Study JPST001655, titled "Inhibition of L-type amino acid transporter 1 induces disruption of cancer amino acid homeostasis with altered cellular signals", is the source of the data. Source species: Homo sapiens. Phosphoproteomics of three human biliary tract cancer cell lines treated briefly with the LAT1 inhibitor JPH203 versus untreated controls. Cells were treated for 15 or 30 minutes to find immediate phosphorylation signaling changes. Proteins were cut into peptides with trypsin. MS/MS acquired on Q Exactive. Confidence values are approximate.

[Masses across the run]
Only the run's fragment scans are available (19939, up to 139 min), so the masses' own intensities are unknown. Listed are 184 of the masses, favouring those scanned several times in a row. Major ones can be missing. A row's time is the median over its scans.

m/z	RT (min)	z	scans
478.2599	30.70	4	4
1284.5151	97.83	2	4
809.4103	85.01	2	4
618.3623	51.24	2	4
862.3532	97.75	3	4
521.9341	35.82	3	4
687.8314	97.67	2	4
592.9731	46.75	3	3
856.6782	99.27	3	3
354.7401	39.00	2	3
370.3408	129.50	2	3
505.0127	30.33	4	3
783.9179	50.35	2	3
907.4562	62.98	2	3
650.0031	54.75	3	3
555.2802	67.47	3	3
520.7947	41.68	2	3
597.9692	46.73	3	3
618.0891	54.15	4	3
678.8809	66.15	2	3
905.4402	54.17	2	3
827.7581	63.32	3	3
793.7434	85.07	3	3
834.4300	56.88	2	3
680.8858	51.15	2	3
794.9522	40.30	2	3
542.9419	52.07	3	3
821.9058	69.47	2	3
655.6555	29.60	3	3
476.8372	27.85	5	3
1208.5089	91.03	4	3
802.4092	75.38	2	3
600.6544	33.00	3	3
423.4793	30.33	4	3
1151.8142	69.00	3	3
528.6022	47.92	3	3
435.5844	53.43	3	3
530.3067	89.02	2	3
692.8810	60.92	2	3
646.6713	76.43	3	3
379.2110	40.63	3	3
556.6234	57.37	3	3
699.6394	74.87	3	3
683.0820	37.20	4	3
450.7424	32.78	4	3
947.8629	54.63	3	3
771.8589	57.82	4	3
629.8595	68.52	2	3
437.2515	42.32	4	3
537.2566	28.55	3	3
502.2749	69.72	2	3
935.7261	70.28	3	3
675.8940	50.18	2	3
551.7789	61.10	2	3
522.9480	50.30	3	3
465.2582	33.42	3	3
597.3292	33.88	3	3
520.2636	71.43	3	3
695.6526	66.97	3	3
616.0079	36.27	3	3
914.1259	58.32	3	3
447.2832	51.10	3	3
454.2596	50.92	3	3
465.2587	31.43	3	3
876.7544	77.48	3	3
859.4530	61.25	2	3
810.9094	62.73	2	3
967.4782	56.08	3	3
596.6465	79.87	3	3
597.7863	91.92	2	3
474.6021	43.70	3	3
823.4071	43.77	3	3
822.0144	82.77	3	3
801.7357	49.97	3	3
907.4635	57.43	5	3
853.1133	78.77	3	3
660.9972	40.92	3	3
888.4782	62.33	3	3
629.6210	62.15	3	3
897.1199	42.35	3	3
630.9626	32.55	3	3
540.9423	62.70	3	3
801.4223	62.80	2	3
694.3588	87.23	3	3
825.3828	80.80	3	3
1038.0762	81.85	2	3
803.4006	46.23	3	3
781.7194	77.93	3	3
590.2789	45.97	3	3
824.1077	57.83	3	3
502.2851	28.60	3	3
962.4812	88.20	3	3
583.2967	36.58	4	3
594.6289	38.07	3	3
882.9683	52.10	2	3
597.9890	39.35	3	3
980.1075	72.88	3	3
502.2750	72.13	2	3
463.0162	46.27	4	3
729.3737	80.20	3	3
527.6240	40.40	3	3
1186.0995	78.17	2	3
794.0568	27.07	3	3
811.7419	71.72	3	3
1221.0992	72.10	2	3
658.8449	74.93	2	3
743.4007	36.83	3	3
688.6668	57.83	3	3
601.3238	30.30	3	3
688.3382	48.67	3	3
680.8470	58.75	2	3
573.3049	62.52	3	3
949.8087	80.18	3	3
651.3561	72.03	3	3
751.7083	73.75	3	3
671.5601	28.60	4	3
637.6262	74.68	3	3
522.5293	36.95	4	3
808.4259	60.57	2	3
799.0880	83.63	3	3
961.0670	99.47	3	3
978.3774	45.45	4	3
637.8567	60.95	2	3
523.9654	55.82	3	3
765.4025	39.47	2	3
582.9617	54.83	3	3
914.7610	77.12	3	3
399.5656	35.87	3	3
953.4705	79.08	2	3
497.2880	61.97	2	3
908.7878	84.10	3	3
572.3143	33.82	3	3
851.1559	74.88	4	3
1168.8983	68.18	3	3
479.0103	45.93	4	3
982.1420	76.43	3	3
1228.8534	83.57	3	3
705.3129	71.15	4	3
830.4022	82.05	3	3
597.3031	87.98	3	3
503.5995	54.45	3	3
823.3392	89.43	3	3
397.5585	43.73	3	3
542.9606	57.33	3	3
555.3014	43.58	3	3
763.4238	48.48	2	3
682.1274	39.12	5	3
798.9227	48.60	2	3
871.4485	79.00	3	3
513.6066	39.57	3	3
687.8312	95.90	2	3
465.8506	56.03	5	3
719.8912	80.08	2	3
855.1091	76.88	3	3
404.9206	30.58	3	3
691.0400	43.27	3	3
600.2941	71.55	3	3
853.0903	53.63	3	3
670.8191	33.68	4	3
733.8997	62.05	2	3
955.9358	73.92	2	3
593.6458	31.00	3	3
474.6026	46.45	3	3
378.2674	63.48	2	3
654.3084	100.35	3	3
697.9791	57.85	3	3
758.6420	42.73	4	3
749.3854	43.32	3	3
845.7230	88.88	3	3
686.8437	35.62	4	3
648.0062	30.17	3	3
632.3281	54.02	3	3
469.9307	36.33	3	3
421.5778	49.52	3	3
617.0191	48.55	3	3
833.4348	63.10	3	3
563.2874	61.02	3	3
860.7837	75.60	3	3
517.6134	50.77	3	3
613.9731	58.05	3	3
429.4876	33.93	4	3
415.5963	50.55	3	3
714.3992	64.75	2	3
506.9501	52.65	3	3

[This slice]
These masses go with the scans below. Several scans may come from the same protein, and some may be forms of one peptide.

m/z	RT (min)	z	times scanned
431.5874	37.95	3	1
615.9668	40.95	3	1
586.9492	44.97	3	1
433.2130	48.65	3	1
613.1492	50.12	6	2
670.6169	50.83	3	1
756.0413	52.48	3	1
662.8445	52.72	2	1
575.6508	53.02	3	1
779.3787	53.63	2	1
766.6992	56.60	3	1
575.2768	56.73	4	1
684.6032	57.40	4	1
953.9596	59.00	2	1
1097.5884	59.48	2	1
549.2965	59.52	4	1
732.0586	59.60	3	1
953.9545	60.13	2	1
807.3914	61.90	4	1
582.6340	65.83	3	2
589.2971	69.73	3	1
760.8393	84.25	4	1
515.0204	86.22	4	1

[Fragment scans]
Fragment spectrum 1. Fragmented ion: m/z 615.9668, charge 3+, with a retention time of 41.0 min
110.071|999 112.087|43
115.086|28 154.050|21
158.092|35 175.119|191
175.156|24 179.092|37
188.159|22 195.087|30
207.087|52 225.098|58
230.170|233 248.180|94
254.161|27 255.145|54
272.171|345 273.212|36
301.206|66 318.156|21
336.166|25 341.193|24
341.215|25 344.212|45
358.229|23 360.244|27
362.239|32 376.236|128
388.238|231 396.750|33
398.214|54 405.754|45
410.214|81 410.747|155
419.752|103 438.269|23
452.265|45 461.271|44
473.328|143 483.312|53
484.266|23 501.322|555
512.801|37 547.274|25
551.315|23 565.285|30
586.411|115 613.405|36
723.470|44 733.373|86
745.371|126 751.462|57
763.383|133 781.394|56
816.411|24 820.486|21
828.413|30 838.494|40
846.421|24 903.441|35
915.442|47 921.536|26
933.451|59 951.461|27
Peptide: (tmt)-ASLLHSM(ox)PTHSS(ph)PR (95%)
Peaks accounted for:
- 110.07: imm H
- 112.09: imm R-NH3
- 158.09: y1-NH3
- 175.12: y1
- 207.09: internal HS-H2O
- 225.10: internal HS
- 230.17: cleaved tag
- 254.16: y2-H2O
- 255.15: y2-NH3
- 272.17: y2
- 273.21: a1
- 301.21: b1
- 318.16: internal PTH-H2O
- 336.17: internal PTH
- 341.19: y3-H3PO4
- 360.24: a2
- 376.24: b5++
- 388.24: b2
- 410.75: b6-H2O++
- 419.75: b6++
- 473.33: a3
- 483.31: b3-H2O
- 484.27: b7-H2O++
- 501.32: b3
- 565.29: y5-H3PO4
- 723.47: a5
- 751.46: b5
- 763.38: y7-H3PO4
- 820.49: b6-H2O
- 838.49: b6
- 921.54: b7-CH4SO

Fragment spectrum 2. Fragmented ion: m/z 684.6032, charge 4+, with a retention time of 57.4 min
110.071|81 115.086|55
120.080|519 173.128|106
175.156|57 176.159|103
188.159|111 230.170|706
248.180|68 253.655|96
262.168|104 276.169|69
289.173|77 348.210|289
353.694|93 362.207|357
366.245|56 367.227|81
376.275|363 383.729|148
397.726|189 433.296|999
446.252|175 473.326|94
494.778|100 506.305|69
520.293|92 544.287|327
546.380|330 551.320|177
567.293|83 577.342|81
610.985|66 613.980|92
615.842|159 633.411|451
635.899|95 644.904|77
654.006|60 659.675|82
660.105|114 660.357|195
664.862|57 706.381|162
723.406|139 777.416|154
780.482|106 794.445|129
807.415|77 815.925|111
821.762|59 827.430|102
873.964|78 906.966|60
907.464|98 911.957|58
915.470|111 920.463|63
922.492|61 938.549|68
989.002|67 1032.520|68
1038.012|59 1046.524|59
Peptide: (tmt)-HRAEAPPLEREDS(ph)GTFSLGK(tmt) (90%); or (tmt)-HRAEAPPLEREDSGT(ph)FSLGK(tmt) (10%)
Positional isomers that this scan does not fully resolve.
Fragments explained for the first candidate:
- 110.07: imm H
- 120.08: imm F
- 230.17: cleaved tag
- 253.66: b2-NH3++
- 262.17: b2++
- 289.17: b3-NH3++
- 353.69: b4-NH3++
- 362.21: b4++
- 367.23: b1
- 376.28: y1
- 397.73: b5++
- 433.30: y2
- 446.25: b6++
- 494.78: b7++
- 506.31: b2-NH3
- 544.29: b12+++
- 546.38: y3
- 551.32: b8++
- 577.34: b3-NH3
- 615.84: b9++
- 633.41: y4
- 660.11: p-H3PO4++++
- 660.36: p-H3PO4++++ isotope
- 706.38: b4-NH3
- 723.41: b4
- 777.42: b5-NH3
- 780.48: y5
- 794.45: b5
- 807.42: b12-NH3++
- 815.93: b12++
- 873.96: y14-H3PO4++
- 922.49: y15-H3PO4++
- 938.55: y7
- 1046.52: b17-H3PO4++

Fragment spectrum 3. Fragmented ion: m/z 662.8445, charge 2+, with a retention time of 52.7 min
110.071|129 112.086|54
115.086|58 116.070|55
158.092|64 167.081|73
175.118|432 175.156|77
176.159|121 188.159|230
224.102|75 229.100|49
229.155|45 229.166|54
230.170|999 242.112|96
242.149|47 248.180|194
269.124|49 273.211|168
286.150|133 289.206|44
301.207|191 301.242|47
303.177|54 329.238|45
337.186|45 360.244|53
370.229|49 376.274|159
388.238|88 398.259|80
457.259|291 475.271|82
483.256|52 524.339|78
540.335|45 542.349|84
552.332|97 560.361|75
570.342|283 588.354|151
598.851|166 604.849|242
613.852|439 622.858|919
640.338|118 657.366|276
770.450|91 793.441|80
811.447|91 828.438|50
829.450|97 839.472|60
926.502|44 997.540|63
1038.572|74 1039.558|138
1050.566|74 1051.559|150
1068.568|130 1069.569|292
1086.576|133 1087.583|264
Peptide: (tmt)-ASS(ph)LPGSLQR (95%)
Peaks accounted for:
- 112.09: imm R-NH3
- 158.09: y1-NH3
- 175.12: y1
- 224.10: internal PGS-H2O
- 230.17: cleaved tag
- 242.11: internal PGS
- 273.21: a1
- 286.15: y2-NH3
- 301.21: b1
- 303.18: y2
- 360.24: a2
- 370.23: b2-H2O
- 388.24: b2
- 457.26: b3-H3PO4
- 483.26: internal PGSLQ
- 570.34: b4-H3PO4
- 613.85: p-H3PO4++
- 640.34: y6-NH3
- 657.37: y6
- 770.45: y7
- 811.45: b7-H3PO4
- 839.47: y8-H3PO4
- 926.50: y9-H3PO4

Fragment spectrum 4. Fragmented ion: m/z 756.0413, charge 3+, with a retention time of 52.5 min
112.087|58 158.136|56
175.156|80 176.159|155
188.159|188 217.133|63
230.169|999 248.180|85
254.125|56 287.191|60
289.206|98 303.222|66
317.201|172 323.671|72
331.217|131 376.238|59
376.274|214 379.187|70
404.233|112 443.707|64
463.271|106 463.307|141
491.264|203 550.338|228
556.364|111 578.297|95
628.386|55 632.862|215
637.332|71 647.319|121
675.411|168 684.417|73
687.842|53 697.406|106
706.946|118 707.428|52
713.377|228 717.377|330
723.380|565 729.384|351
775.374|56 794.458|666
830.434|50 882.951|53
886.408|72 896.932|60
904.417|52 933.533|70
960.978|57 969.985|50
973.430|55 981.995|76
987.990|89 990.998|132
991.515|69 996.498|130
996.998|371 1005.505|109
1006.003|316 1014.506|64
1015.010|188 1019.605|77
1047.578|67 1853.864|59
Peptide: (tmt)-SSSSS(ph)QESLNRPFSSK(tmt) (95%)
Peaks accounted for:
- 112.09: imm R-NH3
- 230.17: cleaved tag
- 289.21: a1
- 317.20: b1
- 376.24: a2
- 376.27: y1
- 404.23: b2
- 463.27: a3
- 463.31: y2
- 491.26: b3
- 550.34: y3
- 578.30: b4
- 632.86: y9++
- 647.32: b5-H3PO4
- 687.84: b11-H3PO4++
- 697.41: y4
- 723.38: p-H3PO4+++
- 775.37: b6-H3PO4
- 794.46: y5
- 882.95: y14-H3PO4++
- 896.93: b15-H3PO4++
- 904.42: b7-H3PO4
- 933.53: y6-NH3
- 1047.58: y7-NH3

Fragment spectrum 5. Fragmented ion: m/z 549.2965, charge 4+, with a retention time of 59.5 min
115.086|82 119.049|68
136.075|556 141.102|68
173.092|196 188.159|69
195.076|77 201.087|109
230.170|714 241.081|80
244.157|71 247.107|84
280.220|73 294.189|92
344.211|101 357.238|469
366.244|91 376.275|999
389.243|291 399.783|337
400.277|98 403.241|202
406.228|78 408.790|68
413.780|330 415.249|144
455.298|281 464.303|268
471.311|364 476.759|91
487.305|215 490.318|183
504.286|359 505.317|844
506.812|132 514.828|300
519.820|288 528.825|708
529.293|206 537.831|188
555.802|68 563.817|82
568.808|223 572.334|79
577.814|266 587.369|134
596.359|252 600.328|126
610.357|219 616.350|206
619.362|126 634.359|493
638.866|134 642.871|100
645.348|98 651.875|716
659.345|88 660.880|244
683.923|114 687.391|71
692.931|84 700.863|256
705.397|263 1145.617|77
Peptide: (tmt)-K(tmt)GS(ph)ITEYTAAEEK(tmt) (98%)
Peaks accounted for:
- 136.08: imm Y
- 173.09: internal TA
- 201.09: internal AE
- 230.17: cleaved tag
- 244.16: y2-H2O++
- 357.24: b3-H3PO4++
- 376.28: y1
- 406.23: b3++
- 413.78: b4-H3PO4++
- 464.30: b5-H3PO4++
- 487.31: y2-H2O
- 504.29: b5-H2O++
- 505.32: y2
- 528.83: b6-H3PO4++
- 568.81: b6-H2O++
- 577.81: b6++
- 610.36: b7-H3PO4++
- 616.35: y3-H2O
- 634.36: y3
- 659.35: b7++
- 660.88: b8-H3PO4++
- 687.39: y4-H2O
- 700.86: b8-H2O++
- 705.40: y4

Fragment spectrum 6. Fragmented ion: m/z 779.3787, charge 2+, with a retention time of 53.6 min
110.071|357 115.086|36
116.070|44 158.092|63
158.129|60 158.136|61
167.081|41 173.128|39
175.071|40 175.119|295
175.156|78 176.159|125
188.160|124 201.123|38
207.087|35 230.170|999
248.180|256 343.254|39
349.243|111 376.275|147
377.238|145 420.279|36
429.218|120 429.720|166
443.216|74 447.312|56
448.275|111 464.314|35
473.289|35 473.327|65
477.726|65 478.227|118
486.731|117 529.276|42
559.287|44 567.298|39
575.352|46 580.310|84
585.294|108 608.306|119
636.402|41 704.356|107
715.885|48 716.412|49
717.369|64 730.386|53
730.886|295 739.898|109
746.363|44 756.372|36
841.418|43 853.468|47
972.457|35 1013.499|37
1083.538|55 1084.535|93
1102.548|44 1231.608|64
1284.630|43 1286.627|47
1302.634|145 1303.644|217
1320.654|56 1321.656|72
Peptide: (tmt)-FAC(cam)HS(ph)ASLTVR (98%)
Peaks accounted for:
- 110.07: imm H
- 158.09: y1-NH3
- 175.12: y1
- 230.17: cleaved tag
- 349.24: a1
- 377.24: b1
- 420.28: a2
- 443.22: b6-H3PO4++
- 448.28: b2
- 486.73: b7-H3PO4++
- 575.35: y5
- 580.31: a3
- 608.31: b3
- 730.39: p-H3PO4++
- 972.46: b7-H3PO4
- 1083.54: y10-H3PO4

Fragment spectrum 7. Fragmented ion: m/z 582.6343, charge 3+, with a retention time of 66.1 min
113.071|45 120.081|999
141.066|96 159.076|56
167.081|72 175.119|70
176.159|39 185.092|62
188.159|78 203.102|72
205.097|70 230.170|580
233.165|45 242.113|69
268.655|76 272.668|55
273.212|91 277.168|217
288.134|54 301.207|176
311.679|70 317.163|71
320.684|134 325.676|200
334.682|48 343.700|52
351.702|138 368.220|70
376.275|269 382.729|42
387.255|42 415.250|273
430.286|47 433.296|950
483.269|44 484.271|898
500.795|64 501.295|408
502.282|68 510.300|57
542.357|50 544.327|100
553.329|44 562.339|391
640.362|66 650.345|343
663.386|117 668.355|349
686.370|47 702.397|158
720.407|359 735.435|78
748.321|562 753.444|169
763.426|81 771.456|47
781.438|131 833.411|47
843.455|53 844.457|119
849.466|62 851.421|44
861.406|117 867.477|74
Peptide: (tmt)-ANS(ph)PSLFGTEGK(tmt) (95%)
Peaks accounted for:
- 120.08: imm F
- 141.07: internal GT-H2O
- 159.08: internal GT
- 167.08: internal PS-H2O
- 185.09: internal PS
- 205.10: internal FG
- 230.17: cleaved tag
- 272.67: y3-H2O++
- 273.21: a1
- 301.21: b1
- 351.70: y5-H2O++
- 376.28: y1
- 387.26: a2
- 415.25: b2
- 433.30: y2
- 484.27: b3-H3PO4
- 544.33: y3-H2O
- 562.34: y3
- 663.39: y4
- 668.36: b5-H3PO4
- 702.40: y5-H2O
- 720.41: y5
- 748.32: b5-H2O
- 781.44: b6-H3PO4
- 849.47: y6-H2O
- 861.41: b6-H2O
- 867.48: y6

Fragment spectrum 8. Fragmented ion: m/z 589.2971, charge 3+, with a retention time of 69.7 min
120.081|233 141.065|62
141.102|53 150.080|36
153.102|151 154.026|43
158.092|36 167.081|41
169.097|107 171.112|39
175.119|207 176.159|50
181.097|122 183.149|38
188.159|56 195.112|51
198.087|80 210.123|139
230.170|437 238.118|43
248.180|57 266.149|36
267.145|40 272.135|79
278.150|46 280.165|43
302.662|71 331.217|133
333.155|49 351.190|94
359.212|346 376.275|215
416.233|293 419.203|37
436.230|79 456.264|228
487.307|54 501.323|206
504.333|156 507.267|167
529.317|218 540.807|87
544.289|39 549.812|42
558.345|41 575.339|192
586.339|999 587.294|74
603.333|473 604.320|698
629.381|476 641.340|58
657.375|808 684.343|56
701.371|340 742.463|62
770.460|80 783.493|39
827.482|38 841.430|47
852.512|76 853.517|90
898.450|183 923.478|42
Peptide: (tmt)-EGIGAIGGT(ph)PPAFNR (99%)
Peaks accounted for:
- 120.08: imm F
- 141.10: internal PA-CO
- 158.09: y1-NH3
- 169.10: internal PA
- 171.11: internal GI
- 175.12: y1
- 195.11: internal PP
- 230.17: cleaved tag
- 266.15: internal PPA
- 272.14: y2-NH3
- 302.66: y5++
- 331.22: a1
- 333.16: internal AFN
- 351.19: y6++
- 359.21: b1
- 416.23: b2
- 419.20: y3-NH3
- 436.23: y3
- 501.32: a3
- 507.27: y4
- 529.32: b3
- 558.35: a4
- 586.34: b4
- 587.29: y5-NH3
- 604.32: y5
- 629.38: a5
- 657.38: b5
- 684.34: y6-NH3
- 701.37: y6
- 742.46: a6
- 770.46: b6
- 827.48: b7
- 841.43: y8-H3PO4
- 898.45: y9-H3PO4

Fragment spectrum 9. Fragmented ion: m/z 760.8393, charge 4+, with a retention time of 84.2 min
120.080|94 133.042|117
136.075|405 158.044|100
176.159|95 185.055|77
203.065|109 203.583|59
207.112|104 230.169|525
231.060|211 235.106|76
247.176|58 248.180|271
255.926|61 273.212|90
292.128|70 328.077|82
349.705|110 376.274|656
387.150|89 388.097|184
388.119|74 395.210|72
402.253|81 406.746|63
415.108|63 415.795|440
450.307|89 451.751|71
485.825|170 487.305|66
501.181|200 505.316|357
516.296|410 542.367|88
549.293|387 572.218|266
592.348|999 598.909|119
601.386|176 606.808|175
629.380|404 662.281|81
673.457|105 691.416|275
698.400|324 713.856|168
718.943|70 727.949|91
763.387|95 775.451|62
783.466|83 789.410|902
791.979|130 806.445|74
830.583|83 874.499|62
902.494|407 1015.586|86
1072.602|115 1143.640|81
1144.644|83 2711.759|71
Peptide: not identified

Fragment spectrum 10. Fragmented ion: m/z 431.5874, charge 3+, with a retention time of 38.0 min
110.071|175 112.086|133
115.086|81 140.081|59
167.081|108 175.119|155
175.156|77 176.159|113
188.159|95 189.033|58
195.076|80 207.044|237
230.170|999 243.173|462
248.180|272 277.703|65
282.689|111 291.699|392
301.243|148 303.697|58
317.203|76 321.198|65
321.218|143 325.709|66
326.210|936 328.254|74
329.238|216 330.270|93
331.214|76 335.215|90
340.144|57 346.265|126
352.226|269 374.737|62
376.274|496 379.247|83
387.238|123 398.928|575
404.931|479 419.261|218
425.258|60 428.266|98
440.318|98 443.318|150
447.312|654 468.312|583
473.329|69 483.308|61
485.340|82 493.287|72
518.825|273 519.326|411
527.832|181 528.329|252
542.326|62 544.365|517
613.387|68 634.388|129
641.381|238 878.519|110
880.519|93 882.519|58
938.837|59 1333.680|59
Peptide: (tmt)-VRPS(ph)PAK(tmt) (99%)
Peaks accounted for:
- 112.09: imm R-NH3
- 230.17: cleaved tag
- 243.17: b2++
- 291.70: b3++
- 301.24: a1
- 326.21: b4-H3PO4++
- 329.24: b1
- 374.74: b5-H3PO4++
- 376.27: y1
- 398.93: p-H3PO4+++
- 447.31: y2
- 468.31: b2-NH3
- 485.34: b2
- 544.37: y3
- 613.39: y4-H3PO4

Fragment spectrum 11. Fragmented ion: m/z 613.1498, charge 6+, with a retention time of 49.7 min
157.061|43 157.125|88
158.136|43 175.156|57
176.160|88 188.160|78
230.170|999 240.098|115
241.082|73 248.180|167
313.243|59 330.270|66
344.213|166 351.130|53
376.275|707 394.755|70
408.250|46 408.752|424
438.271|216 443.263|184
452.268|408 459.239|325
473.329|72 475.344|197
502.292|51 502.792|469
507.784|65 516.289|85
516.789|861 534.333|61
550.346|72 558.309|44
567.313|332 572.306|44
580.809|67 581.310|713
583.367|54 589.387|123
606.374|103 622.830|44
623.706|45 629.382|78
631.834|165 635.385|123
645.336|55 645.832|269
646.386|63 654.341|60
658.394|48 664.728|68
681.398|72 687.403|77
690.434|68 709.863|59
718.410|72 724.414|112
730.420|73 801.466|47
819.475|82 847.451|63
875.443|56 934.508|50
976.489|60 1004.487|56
Peptide: unknown

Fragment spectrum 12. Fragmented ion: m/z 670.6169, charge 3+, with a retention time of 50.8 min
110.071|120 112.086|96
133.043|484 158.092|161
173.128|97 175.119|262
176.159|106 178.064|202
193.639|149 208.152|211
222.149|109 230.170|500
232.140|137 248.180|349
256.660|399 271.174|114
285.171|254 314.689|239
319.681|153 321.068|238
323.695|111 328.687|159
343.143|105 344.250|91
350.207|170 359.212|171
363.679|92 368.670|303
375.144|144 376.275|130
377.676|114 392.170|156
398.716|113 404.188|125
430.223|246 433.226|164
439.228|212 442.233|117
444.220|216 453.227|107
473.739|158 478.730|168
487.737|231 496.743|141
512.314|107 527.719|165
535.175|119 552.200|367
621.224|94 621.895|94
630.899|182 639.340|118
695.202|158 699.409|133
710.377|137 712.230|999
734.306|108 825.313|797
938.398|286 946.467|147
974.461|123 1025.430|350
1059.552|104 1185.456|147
Peptide: (tmt)-RGS(ph)GSAC(cam)SLLC(cam)C(cam)C(cam)GR (98%)
Peaks accounted for:
- 112.09: imm R-NH3
- 133.04: imm C(cam)
- 158.09: y1-NH3
- 175.12: y1
- 193.64: b1++
- 222.15: b2++
- 230.17: cleaved tag
- 232.14: y2
- 256.66: b3-H3PO4++
- 285.17: b4-H3PO4++
- 321.07: internal C(cam)C(cam)
- 328.69: b5-H3PO4++
- 368.67: b5-H2O++
- 375.14: y3-NH3
- 377.68: b5++
- 392.17: y3
- 404.19: b6-H2O++
- 444.22: b7-H3PO4++
- 487.74: b8-H3PO4++
- 512.31: b3-H3PO4
- 527.72: b8-H2O++
- 535.18: y4-NH3
- 552.20: y4
- 695.20: y5-NH3
- 712.23: y5
- 825.31: y6
- 938.40: y7
- 974.46: b8-H3PO4
- 1025.43: y8
- 1185.46: y9

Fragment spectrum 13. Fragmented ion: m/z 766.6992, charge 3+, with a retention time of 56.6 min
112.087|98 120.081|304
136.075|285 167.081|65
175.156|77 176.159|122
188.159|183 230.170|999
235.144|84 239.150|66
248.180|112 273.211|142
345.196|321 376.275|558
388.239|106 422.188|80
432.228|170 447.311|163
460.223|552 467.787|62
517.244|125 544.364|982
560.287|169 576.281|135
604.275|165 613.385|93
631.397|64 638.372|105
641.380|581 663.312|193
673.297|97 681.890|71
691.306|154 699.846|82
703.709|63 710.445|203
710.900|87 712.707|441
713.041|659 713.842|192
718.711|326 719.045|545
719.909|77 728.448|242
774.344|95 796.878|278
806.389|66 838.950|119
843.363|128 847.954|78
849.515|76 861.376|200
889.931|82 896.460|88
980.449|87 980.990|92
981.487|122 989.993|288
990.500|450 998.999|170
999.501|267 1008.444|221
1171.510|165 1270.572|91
Against scan 10, the neutral mass is about 1005.34 Da heavier. The peaks in common include that scan's y1, y2 and y3.
Peptide: (tmt)-DDGSSM(ox)S(ph)FYVRPSPAK(tmt) (85%); or (tmt)-DDGSSM(ox)SFYVRPS(ph)PAK(tmt) (10%)
Positional isomers that this scan does not fully resolve.
Fragments explained for the first candidate:
- 112.09: imm R-NH3
- 120.08: imm F
- 136.08: imm Y
- 230.17: cleaved tag
- 345.20: b1
- 376.28: y1
- 432.23: a2
- 447.31: y2
- 460.22: b2
- 517.24: b3
- 544.36: y3
- 576.28: a4
- 604.28: b4
- 613.39: y4-H2O
- 631.40: y4
- 638.37: y9-H2O++
- 663.31: a5
- 673.30: b5-H2O
- 681.89: y10-H3PO4++
- 691.31: b5
- 728.45: y5
- 774.34: b6-CH4SO

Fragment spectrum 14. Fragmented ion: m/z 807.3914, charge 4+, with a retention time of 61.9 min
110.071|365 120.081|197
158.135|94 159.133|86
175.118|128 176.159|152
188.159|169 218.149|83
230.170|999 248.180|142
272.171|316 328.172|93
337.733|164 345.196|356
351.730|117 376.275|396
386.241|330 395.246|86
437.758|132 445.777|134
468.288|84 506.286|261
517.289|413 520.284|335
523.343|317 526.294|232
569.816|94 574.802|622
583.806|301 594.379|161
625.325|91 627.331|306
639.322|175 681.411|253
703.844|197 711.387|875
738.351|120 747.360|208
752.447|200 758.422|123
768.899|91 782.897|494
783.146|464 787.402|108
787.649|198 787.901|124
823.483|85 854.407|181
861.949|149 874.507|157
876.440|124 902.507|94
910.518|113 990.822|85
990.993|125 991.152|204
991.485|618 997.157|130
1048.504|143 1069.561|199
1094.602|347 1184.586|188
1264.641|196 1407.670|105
Peptide: (tmt)-DK(tmt)S(ph)FDDEESVDGNRPSSAASAFK(tmt) (99%)
Peaks accounted for:
- 120.08: imm F
- 230.17: cleaved tag
- 328.17: internal GNR
- 345.20: b1
- 351.73: b2++
- 376.28: y1
- 386.24: b3-H3PO4++
- 517.29: b5-H3PO4++
- 523.34: y2
- 574.80: b6-H3PO4++
- 594.38: y3
- 639.32: b7-H3PO4++
- 681.41: y4
- 703.84: b8-H3PO4++
- 711.39: y12++
- 747.36: b9-H3PO4++
- 752.45: y5
- 768.90: y13++
- 782.90: p-H3PO4++++
- 783.15: p-H3PO4++++ isotope
- 823.48: y6
- 854.41: b11-H3PO4++
- 861.95: y15++
- 910.52: y7
- 990.99: y17++
- 1048.50: y18++
- 1094.60: y9

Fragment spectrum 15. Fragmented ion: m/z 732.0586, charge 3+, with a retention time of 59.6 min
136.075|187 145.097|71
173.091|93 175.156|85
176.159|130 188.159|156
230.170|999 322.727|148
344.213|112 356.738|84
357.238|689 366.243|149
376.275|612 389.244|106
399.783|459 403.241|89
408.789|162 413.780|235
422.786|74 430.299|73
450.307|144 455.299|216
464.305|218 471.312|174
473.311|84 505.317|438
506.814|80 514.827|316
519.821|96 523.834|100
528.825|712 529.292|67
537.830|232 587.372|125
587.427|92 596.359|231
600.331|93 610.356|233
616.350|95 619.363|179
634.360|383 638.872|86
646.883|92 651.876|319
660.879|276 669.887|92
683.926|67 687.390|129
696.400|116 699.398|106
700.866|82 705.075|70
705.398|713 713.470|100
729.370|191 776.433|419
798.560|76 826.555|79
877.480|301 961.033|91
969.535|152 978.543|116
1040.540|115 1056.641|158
Same neutral mass as scan 5, at another charge and at about the same time. Shared peaks include scan 5's y1, y2, y3 and y4.
Peptide: (tmt)-K(tmt)GS(ph)ITEYTAAEEK(tmt) (70%); or (tmt)-K(tmt)GSIT(ph)EYTAAEEK(tmt) (30%)
Positional isomers that this scan does not fully resolve.
Fragments explained for the first candidate:
- 136.08: imm Y
- 145.10: internal TA-CO
- 173.09: internal TA
- 230.17: cleaved tag
- 322.73: b2++
- 357.24: b3-H3PO4++
- 376.28: y1
- 413.78: b4-H3PO4++
- 464.31: b5-H3PO4++
- 505.32: y2
- 528.83: b6-H3PO4++
- 587.43: b1
- 610.36: b7-H3PO4++
- 616.35: y3-H2O
- 634.36: y3
- 660.88: b8-H3PO4++
- 687.39: y4-H2O
- 696.40: b9-H3PO4++
- 699.40: p-H3PO4+++
- 700.87: b8-H2O++
- 705.40: y4
- 713.47: b3-H3PO4
- 776.43: y5
- 826.56: b4-H3PO4
- 877.48: y6
- 1040.54: y7
- 1056.64: b6-H3PO4

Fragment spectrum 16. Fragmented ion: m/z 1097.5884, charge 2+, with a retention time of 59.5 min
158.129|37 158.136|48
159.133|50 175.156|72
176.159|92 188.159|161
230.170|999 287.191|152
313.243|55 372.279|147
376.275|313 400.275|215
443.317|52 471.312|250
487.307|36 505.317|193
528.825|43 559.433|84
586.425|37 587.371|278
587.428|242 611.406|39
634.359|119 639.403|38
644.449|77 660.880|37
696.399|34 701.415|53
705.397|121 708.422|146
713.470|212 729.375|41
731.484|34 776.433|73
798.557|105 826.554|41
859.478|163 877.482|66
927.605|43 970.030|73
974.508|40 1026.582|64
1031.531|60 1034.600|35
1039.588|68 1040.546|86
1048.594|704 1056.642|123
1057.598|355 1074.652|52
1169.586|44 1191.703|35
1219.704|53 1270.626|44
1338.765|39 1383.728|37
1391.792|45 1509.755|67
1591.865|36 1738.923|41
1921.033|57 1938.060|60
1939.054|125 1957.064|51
The same neutral mass as scan 5, at another charge and at about the same time. Shared peaks include scan 5's y1, y2, y3 and y4.
Peptide: (tmt)-K(tmt)GS(ph)ITEYTAAEEK(tmt) (95%)
Peaks accounted for:
- 230.17: cleaved tag
- 376.28: y1
- 487.31: y2-H2O
- 505.32: y2
- 528.83: b6-H3PO4++
- 559.43: a1
- 587.43: b1
- 634.36: y3
- 644.45: b2
- 660.88: b8-H3PO4++
- 696.40: b9-H3PO4++
- 705.40: y4
- 713.47: b3-H3PO4
- 776.43: y5
- 826.55: b4-H3PO4
- 859.48: y6-H2O
- 877.48: y6
- 927.61: b5-H3PO4
- 1040.55: y7
- 1048.59: p-H3PO4++
- 1056.64: b6-H3PO4
- 1169.59: y8
- 1219.70: b7-H3PO4
- 1270.63: y9
- 1383.73: y10
- 1391.79: b9-H3PO4
- 1509.76: y12-H3PO4
- 1591.87: b11-H3PO4

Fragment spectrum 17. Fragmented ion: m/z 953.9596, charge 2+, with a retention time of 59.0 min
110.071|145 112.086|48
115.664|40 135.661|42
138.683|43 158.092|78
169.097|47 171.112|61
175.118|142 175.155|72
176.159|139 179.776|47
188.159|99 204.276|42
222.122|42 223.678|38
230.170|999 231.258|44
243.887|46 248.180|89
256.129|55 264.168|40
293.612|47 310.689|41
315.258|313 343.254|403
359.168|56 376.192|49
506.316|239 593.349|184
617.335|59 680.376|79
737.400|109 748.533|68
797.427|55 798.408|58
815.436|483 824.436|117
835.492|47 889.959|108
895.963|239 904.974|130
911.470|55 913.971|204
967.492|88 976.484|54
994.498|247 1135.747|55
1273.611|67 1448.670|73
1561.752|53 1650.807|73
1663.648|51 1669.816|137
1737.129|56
Peptide: (tmt)-LYSSGSST(ph)PTGLAGGSR (95%)
Peaks accounted for:
- 112.09: imm R-NH3
- 158.09: y1-NH3
- 171.11: internal GL
- 175.12: y1
- 230.17: cleaved tag
- 256.13: internal PTG
- 315.26: a1
- 343.25: b1
- 359.17: y4-NH3
- 376.19: y4
- 506.32: b2
- 593.35: b3
- 617.34: y7
- 680.38: b4
- 737.40: b5
- 797.43: y9-H2O
- 798.41: y9-NH3
- 815.44: y9
- 824.44: b6
- 904.97: p-H3PO4++
- 911.47: b7
- 994.50: b8-H3PO4

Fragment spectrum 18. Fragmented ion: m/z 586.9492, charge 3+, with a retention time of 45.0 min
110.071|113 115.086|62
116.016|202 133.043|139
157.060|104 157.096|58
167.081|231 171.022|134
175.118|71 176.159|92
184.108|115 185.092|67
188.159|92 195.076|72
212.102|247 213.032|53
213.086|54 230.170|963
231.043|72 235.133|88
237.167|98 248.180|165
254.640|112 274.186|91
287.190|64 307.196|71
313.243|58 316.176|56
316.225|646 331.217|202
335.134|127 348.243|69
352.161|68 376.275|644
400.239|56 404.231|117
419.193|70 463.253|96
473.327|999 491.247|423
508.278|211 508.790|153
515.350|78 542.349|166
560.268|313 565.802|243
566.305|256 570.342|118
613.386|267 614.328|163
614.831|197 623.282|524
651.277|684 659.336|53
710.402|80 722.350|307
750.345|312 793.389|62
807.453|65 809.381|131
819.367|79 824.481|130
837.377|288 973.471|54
Peptide: (tmt)-TC(cam)C(cam)VSPNAS(ph)PK(tmt) (99%)
Peaks accounted for:
- 133.04: imm C(cam)
- 157.10: internal SP-CO
- 167.08: internal SP-H2O
- 184.11: internal PN-CO
- 185.09: internal SP
- 212.10: internal PN
- 230.17: cleaved tag
- 237.17: y2++
- 307.20: y4-H3PO4++
- 331.22: b1
- 376.28: y1
- 463.25: a2
- 473.33: y2
- 491.25: b2
- 542.35: y3-H3PO4
- 613.39: y4-H3PO4
- 623.28: a3
- 651.28: b3
- 722.35: a4
- 750.35: b4
- 809.38: a5
- 819.37: b5-H2O
- 824.48: y6-H3PO4
- 837.38: b5

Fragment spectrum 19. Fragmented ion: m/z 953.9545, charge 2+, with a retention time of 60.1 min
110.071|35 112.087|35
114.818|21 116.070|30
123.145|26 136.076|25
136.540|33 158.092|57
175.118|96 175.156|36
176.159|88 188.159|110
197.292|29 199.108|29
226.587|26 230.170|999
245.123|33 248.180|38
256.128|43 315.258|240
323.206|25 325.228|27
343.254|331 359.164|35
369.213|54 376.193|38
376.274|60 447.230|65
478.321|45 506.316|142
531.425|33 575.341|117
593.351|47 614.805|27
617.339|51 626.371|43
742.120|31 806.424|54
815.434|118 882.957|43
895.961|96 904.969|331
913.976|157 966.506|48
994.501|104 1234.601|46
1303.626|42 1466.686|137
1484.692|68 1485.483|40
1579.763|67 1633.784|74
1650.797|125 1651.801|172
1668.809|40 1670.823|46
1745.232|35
Peptide: (tmt)-LYS(ph)SGSSTPTGLAGGSR (45%); or (tmt)-LYSSGSST(ph)PTGLAGGSR (20%); or (tmt)-LYSSGS(ph)STPTGLAGGSR (10%); or (tmt)-LYSS(ph)GSSTPTGLAGGSR (10%)
Positional isomers that this scan does not fully resolve.
Fragments explained for the first candidate:
- 112.09: imm R-NH3
- 136.08: imm Y
- 158.09: y1-NH3
- 175.12: y1
- 199.11: internal TP
- 230.17: cleaved tag
- 245.12: y2-NH3
- 256.13: internal PTG
- 315.26: a1
- 343.25: b1
- 359.16: y4-NH3
- 369.21: internal PTGL
- 376.19: y4
- 447.23: y5
- 478.32: a2
- 506.32: b2
- 575.34: b3-H3PO4
- 617.34: y7
- 806.42: b6-H3PO4
- 815.43: y9
- 904.97: p-H3PO4++
- 994.50: b8-H3PO4
- 1234.60: y14
- 1303.63: y15-H3PO4
- 1466.69: y16-H3PO4

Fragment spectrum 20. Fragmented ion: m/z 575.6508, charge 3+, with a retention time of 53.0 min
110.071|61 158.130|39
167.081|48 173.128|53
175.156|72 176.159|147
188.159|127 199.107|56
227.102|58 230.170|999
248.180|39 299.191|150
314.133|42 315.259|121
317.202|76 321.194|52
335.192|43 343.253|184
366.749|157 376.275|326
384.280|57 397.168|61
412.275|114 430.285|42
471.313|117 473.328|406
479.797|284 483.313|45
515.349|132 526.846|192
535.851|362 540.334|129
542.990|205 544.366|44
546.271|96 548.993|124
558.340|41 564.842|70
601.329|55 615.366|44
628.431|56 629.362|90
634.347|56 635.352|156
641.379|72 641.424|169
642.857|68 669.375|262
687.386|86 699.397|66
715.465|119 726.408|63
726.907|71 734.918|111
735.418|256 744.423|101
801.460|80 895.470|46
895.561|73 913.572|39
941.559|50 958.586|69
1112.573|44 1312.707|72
Peptide: (tmt)-LQS(ph)EPESIRK(tmt) (98%)
Peaks accounted for:
- 230.17: cleaved tag
- 314.13: internal PES
- 315.26: a1
- 343.25: b1
- 366.75: y4++
- 376.28: y1
- 471.31: b2
- 479.80: y6++
- 515.35: y2-NH3
- 540.33: b3-H3PO4
- 542.99: p-H3PO4+++
- 628.43: y3-NH3
- 642.86: y9-H3PO4++
- 669.38: b4-H3PO4
- 715.47: y4-NH3
- 895.47: b6-H3PO4
- 941.56: y6-NH3
- 958.59: y6

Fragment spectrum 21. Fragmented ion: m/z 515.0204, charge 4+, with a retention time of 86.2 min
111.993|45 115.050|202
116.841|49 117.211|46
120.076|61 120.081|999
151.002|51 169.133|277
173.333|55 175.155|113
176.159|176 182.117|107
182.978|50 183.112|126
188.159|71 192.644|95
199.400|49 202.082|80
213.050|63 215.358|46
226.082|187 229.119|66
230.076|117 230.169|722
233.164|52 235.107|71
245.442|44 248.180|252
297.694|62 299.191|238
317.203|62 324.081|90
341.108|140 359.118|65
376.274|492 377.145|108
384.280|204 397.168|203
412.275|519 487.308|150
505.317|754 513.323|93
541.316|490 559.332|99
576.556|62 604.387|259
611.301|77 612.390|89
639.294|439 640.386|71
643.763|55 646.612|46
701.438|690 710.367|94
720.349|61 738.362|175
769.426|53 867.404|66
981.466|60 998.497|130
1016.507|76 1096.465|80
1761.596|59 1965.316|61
Peptide: (tmt)-S(ph)IEVENDFLPVEK(tmt) (99%)
Peaks accounted for:
- 120.08: imm F
- 202.08: internal ND-CO
- 229.12: internal EV
- 230.08: internal ND
- 230.17: cleaved tag
- 341.11: internal END-H2O
- 359.12: internal END
- 376.27: y1
- 377.15: internal NDF
- 397.17: b1
- 412.28: b2-H3PO4
- 487.31: y2-H2O
- 505.32: y2
- 541.32: b3-H3PO4
- 604.39: y3
- 611.30: a3
- 639.29: b3
- 640.39: b4-H3PO4
- 701.44: y4
- 710.37: a4
- 720.35: b4-H2O
- 738.36: b4
- 769.43: b5-H3PO4
- 867.40: b5
- 998.50: b7-H3PO4
- 1096.47: b7

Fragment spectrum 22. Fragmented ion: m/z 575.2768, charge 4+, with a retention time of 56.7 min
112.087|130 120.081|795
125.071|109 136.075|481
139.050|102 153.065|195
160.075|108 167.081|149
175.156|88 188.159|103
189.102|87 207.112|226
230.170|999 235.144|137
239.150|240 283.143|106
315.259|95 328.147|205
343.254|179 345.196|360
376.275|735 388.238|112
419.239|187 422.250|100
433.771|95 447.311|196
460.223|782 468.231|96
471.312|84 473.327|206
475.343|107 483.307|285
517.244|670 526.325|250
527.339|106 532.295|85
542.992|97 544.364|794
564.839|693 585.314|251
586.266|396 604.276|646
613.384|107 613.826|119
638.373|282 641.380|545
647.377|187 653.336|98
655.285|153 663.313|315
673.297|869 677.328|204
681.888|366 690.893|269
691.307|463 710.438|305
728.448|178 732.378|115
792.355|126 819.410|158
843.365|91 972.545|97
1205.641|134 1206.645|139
Same neutral mass as scan 13, at another charge and at about the same time. A modification may sit on another residue here, which would move the fragments between the two sites. The peaks in common include scan 13's b1, b2, b3, b4, b5, y1, y2 and y3.
Peptide: (tmt)-DDGSSM(ox)SFYVRPS(ph)PAK(tmt) (99%)
Peaks accounted for:
- 112.09: imm R-NH3
- 120.08: imm F
- 136.08: imm Y
- 230.17: cleaved tag
- 345.20: b1
- 376.28: y1
- 419.24: internal YVR
- 433.77: y6-H3PO4++
- 447.31: y2
- 460.22: b2
- 483.31: y7-H3PO4++
- 517.24: b3
- 527.34: y3-NH3
- 532.30: y7++
- 544.36: y3
- 564.84: y8-H3PO4++
- 586.27: b4-H2O
- 604.28: b4
- 613.38: y4-H3PO4
- 613.83: y8++
- 638.37: y9-H3PO4++
- 663.31: a5
- 673.30: b5-H2O
- 681.89: y10-H3PO4++
- 691.31: b5
- 710.44: y5-H3PO4

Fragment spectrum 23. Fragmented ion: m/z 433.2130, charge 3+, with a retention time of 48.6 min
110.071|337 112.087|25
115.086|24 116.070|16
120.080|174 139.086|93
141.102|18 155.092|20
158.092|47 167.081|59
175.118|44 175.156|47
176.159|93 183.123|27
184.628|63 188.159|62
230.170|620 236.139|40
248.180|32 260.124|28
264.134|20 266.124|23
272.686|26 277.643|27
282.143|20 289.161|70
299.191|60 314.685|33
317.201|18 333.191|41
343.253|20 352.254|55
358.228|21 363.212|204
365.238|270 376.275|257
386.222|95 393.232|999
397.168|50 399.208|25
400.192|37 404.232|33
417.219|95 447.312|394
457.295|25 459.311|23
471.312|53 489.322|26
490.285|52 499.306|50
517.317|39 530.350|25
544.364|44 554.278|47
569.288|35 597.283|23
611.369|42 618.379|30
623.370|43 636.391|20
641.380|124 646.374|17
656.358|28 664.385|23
Peptide: (tmt)-SS(ph)LFHQGGR (65%); or (tmt)-S(ph)SLFHQGGR (35%)
Positional isomers that this scan does not fully resolve.
Fragments explained for the first candidate:
- 110.07: imm H
- 112.09: imm R-NH3
- 120.08: imm F
- 158.09: y1-NH3
- 175.12: y1
- 230.17: cleaved tag
- 277.64: y5++
- 289.16: y3
- 317.20: b1
- 386.22: b2-H3PO4
- 399.21: y7-NH3++
- 400.19: y4-NH3
- 417.22: y4
- 499.31: b3-H3PO4
- 554.28: y5
- 569.29: a3
- 597.28: b3
- 646.37: b4-H3PO4

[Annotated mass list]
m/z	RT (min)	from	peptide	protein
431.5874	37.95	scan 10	(tmt)-VRPS(ph)PAK(tmt)	TERF2IP
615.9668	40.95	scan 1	(tmt)-ASLLHSM(ox)PTHSS(ph)PR	CLASP2
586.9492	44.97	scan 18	(tmt)-TC(cam)C(cam)VSPNAS(ph)PK(tmt)	CCNYL1
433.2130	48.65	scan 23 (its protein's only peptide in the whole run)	(tmt)-SS(ph)LFHQGGR (site uncertain)	NUP43 (rests on one peptide)
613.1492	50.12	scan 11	unlabelled	-
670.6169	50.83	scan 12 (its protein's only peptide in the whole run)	(tmt)-RGS(ph)GSAC(cam)SLLC(cam)C(cam)C(cam)GR	MCOLN1 (rests on one peptide)
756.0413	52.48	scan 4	(tmt)-SSSSS(ph)QESLNRPFSSK(tmt)	CLASP2
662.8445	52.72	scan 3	(tmt)-ASS(ph)LPGSLQR	CLASP2
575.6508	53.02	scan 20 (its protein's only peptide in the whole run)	(tmt)-LQS(ph)EPESIRK(tmt)	CLTA (rests on one peptide)
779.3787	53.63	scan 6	(tmt)-FAC(cam)HS(ph)ASLTVR	NONO
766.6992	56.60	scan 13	(tmt)-DDGSSM(ox)S(ph)FYVRPSPAK(tmt) (site uncertain)	TERF2IP
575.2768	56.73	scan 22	(tmt)-DDGSSM(ox)SFYVRPS(ph)PAK(tmt)	TERF2IP
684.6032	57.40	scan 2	(tmt)-HRAEAPPLEREDS(ph)GTFSLGK(tmt) (site uncertain)	PRKRA
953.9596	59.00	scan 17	(tmt)-LYSSGSST(ph)PTGLAGGSR	SIPA1L3
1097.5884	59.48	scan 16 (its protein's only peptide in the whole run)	(tmt)-K(tmt)GS(ph)ITEYTAAEEK(tmt)	BNIP2 (rests on one peptide)
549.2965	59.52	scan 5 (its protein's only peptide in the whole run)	(tmt)-K(tmt)GS(ph)ITEYTAAEEK(tmt)	BNIP2 (rests on one peptide)
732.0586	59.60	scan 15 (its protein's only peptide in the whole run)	(tmt)-K(tmt)GS(ph)ITEYTAAEEK(tmt) (site uncertain)	BNIP2 (rests on one peptide)
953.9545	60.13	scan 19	(tmt)-LYS(ph)SGSSTPTGLAGGSR (site uncertain)	SIPA1L3
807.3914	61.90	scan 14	(tmt)-DK(tmt)S(ph)FDDEESVDGNRPSSAASAFK(tmt)	CLASP2
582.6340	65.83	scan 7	(tmt)-ANS(ph)PSLFGTEGK(tmt)	SH3KBP1
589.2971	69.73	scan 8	(tmt)-EGIGAIGGT(ph)PPAFNR	NONO
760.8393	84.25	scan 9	unlabelled	-
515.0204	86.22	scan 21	(tmt)-S(ph)IEVENDFLPVEK(tmt)	SH3KBP1

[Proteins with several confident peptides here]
- Scans 1, 3, 4 and 14: 4 peptides of CLIP-associating protein 2 (CLASP2, O75122). These scans cover residues 6-28, 323-338, 358-367 and 1002-1015 of its 1294 residues.
- Scans 6 and 8: 2 peptides of Non-POU domain-containing octamer-binding protein (NONO, Q15233). These scans cover residues 143-153 and 442-456 of its 471 residues.
- Scans 7 and 21: 2 peptides of SH3 domain-containing kinase-binding protein 1 (SH3KBP1, Q96B97). These scans cover residues 230-242 and 585-596 of its 665 residues.
- Scans 10, 13 and 22: 2 peptides of Telomeric repeat-binding factor 2-interacting protein 1 (TERF2IP, Q9NYB0). These scans cover residues 24-39 of its 399 residues.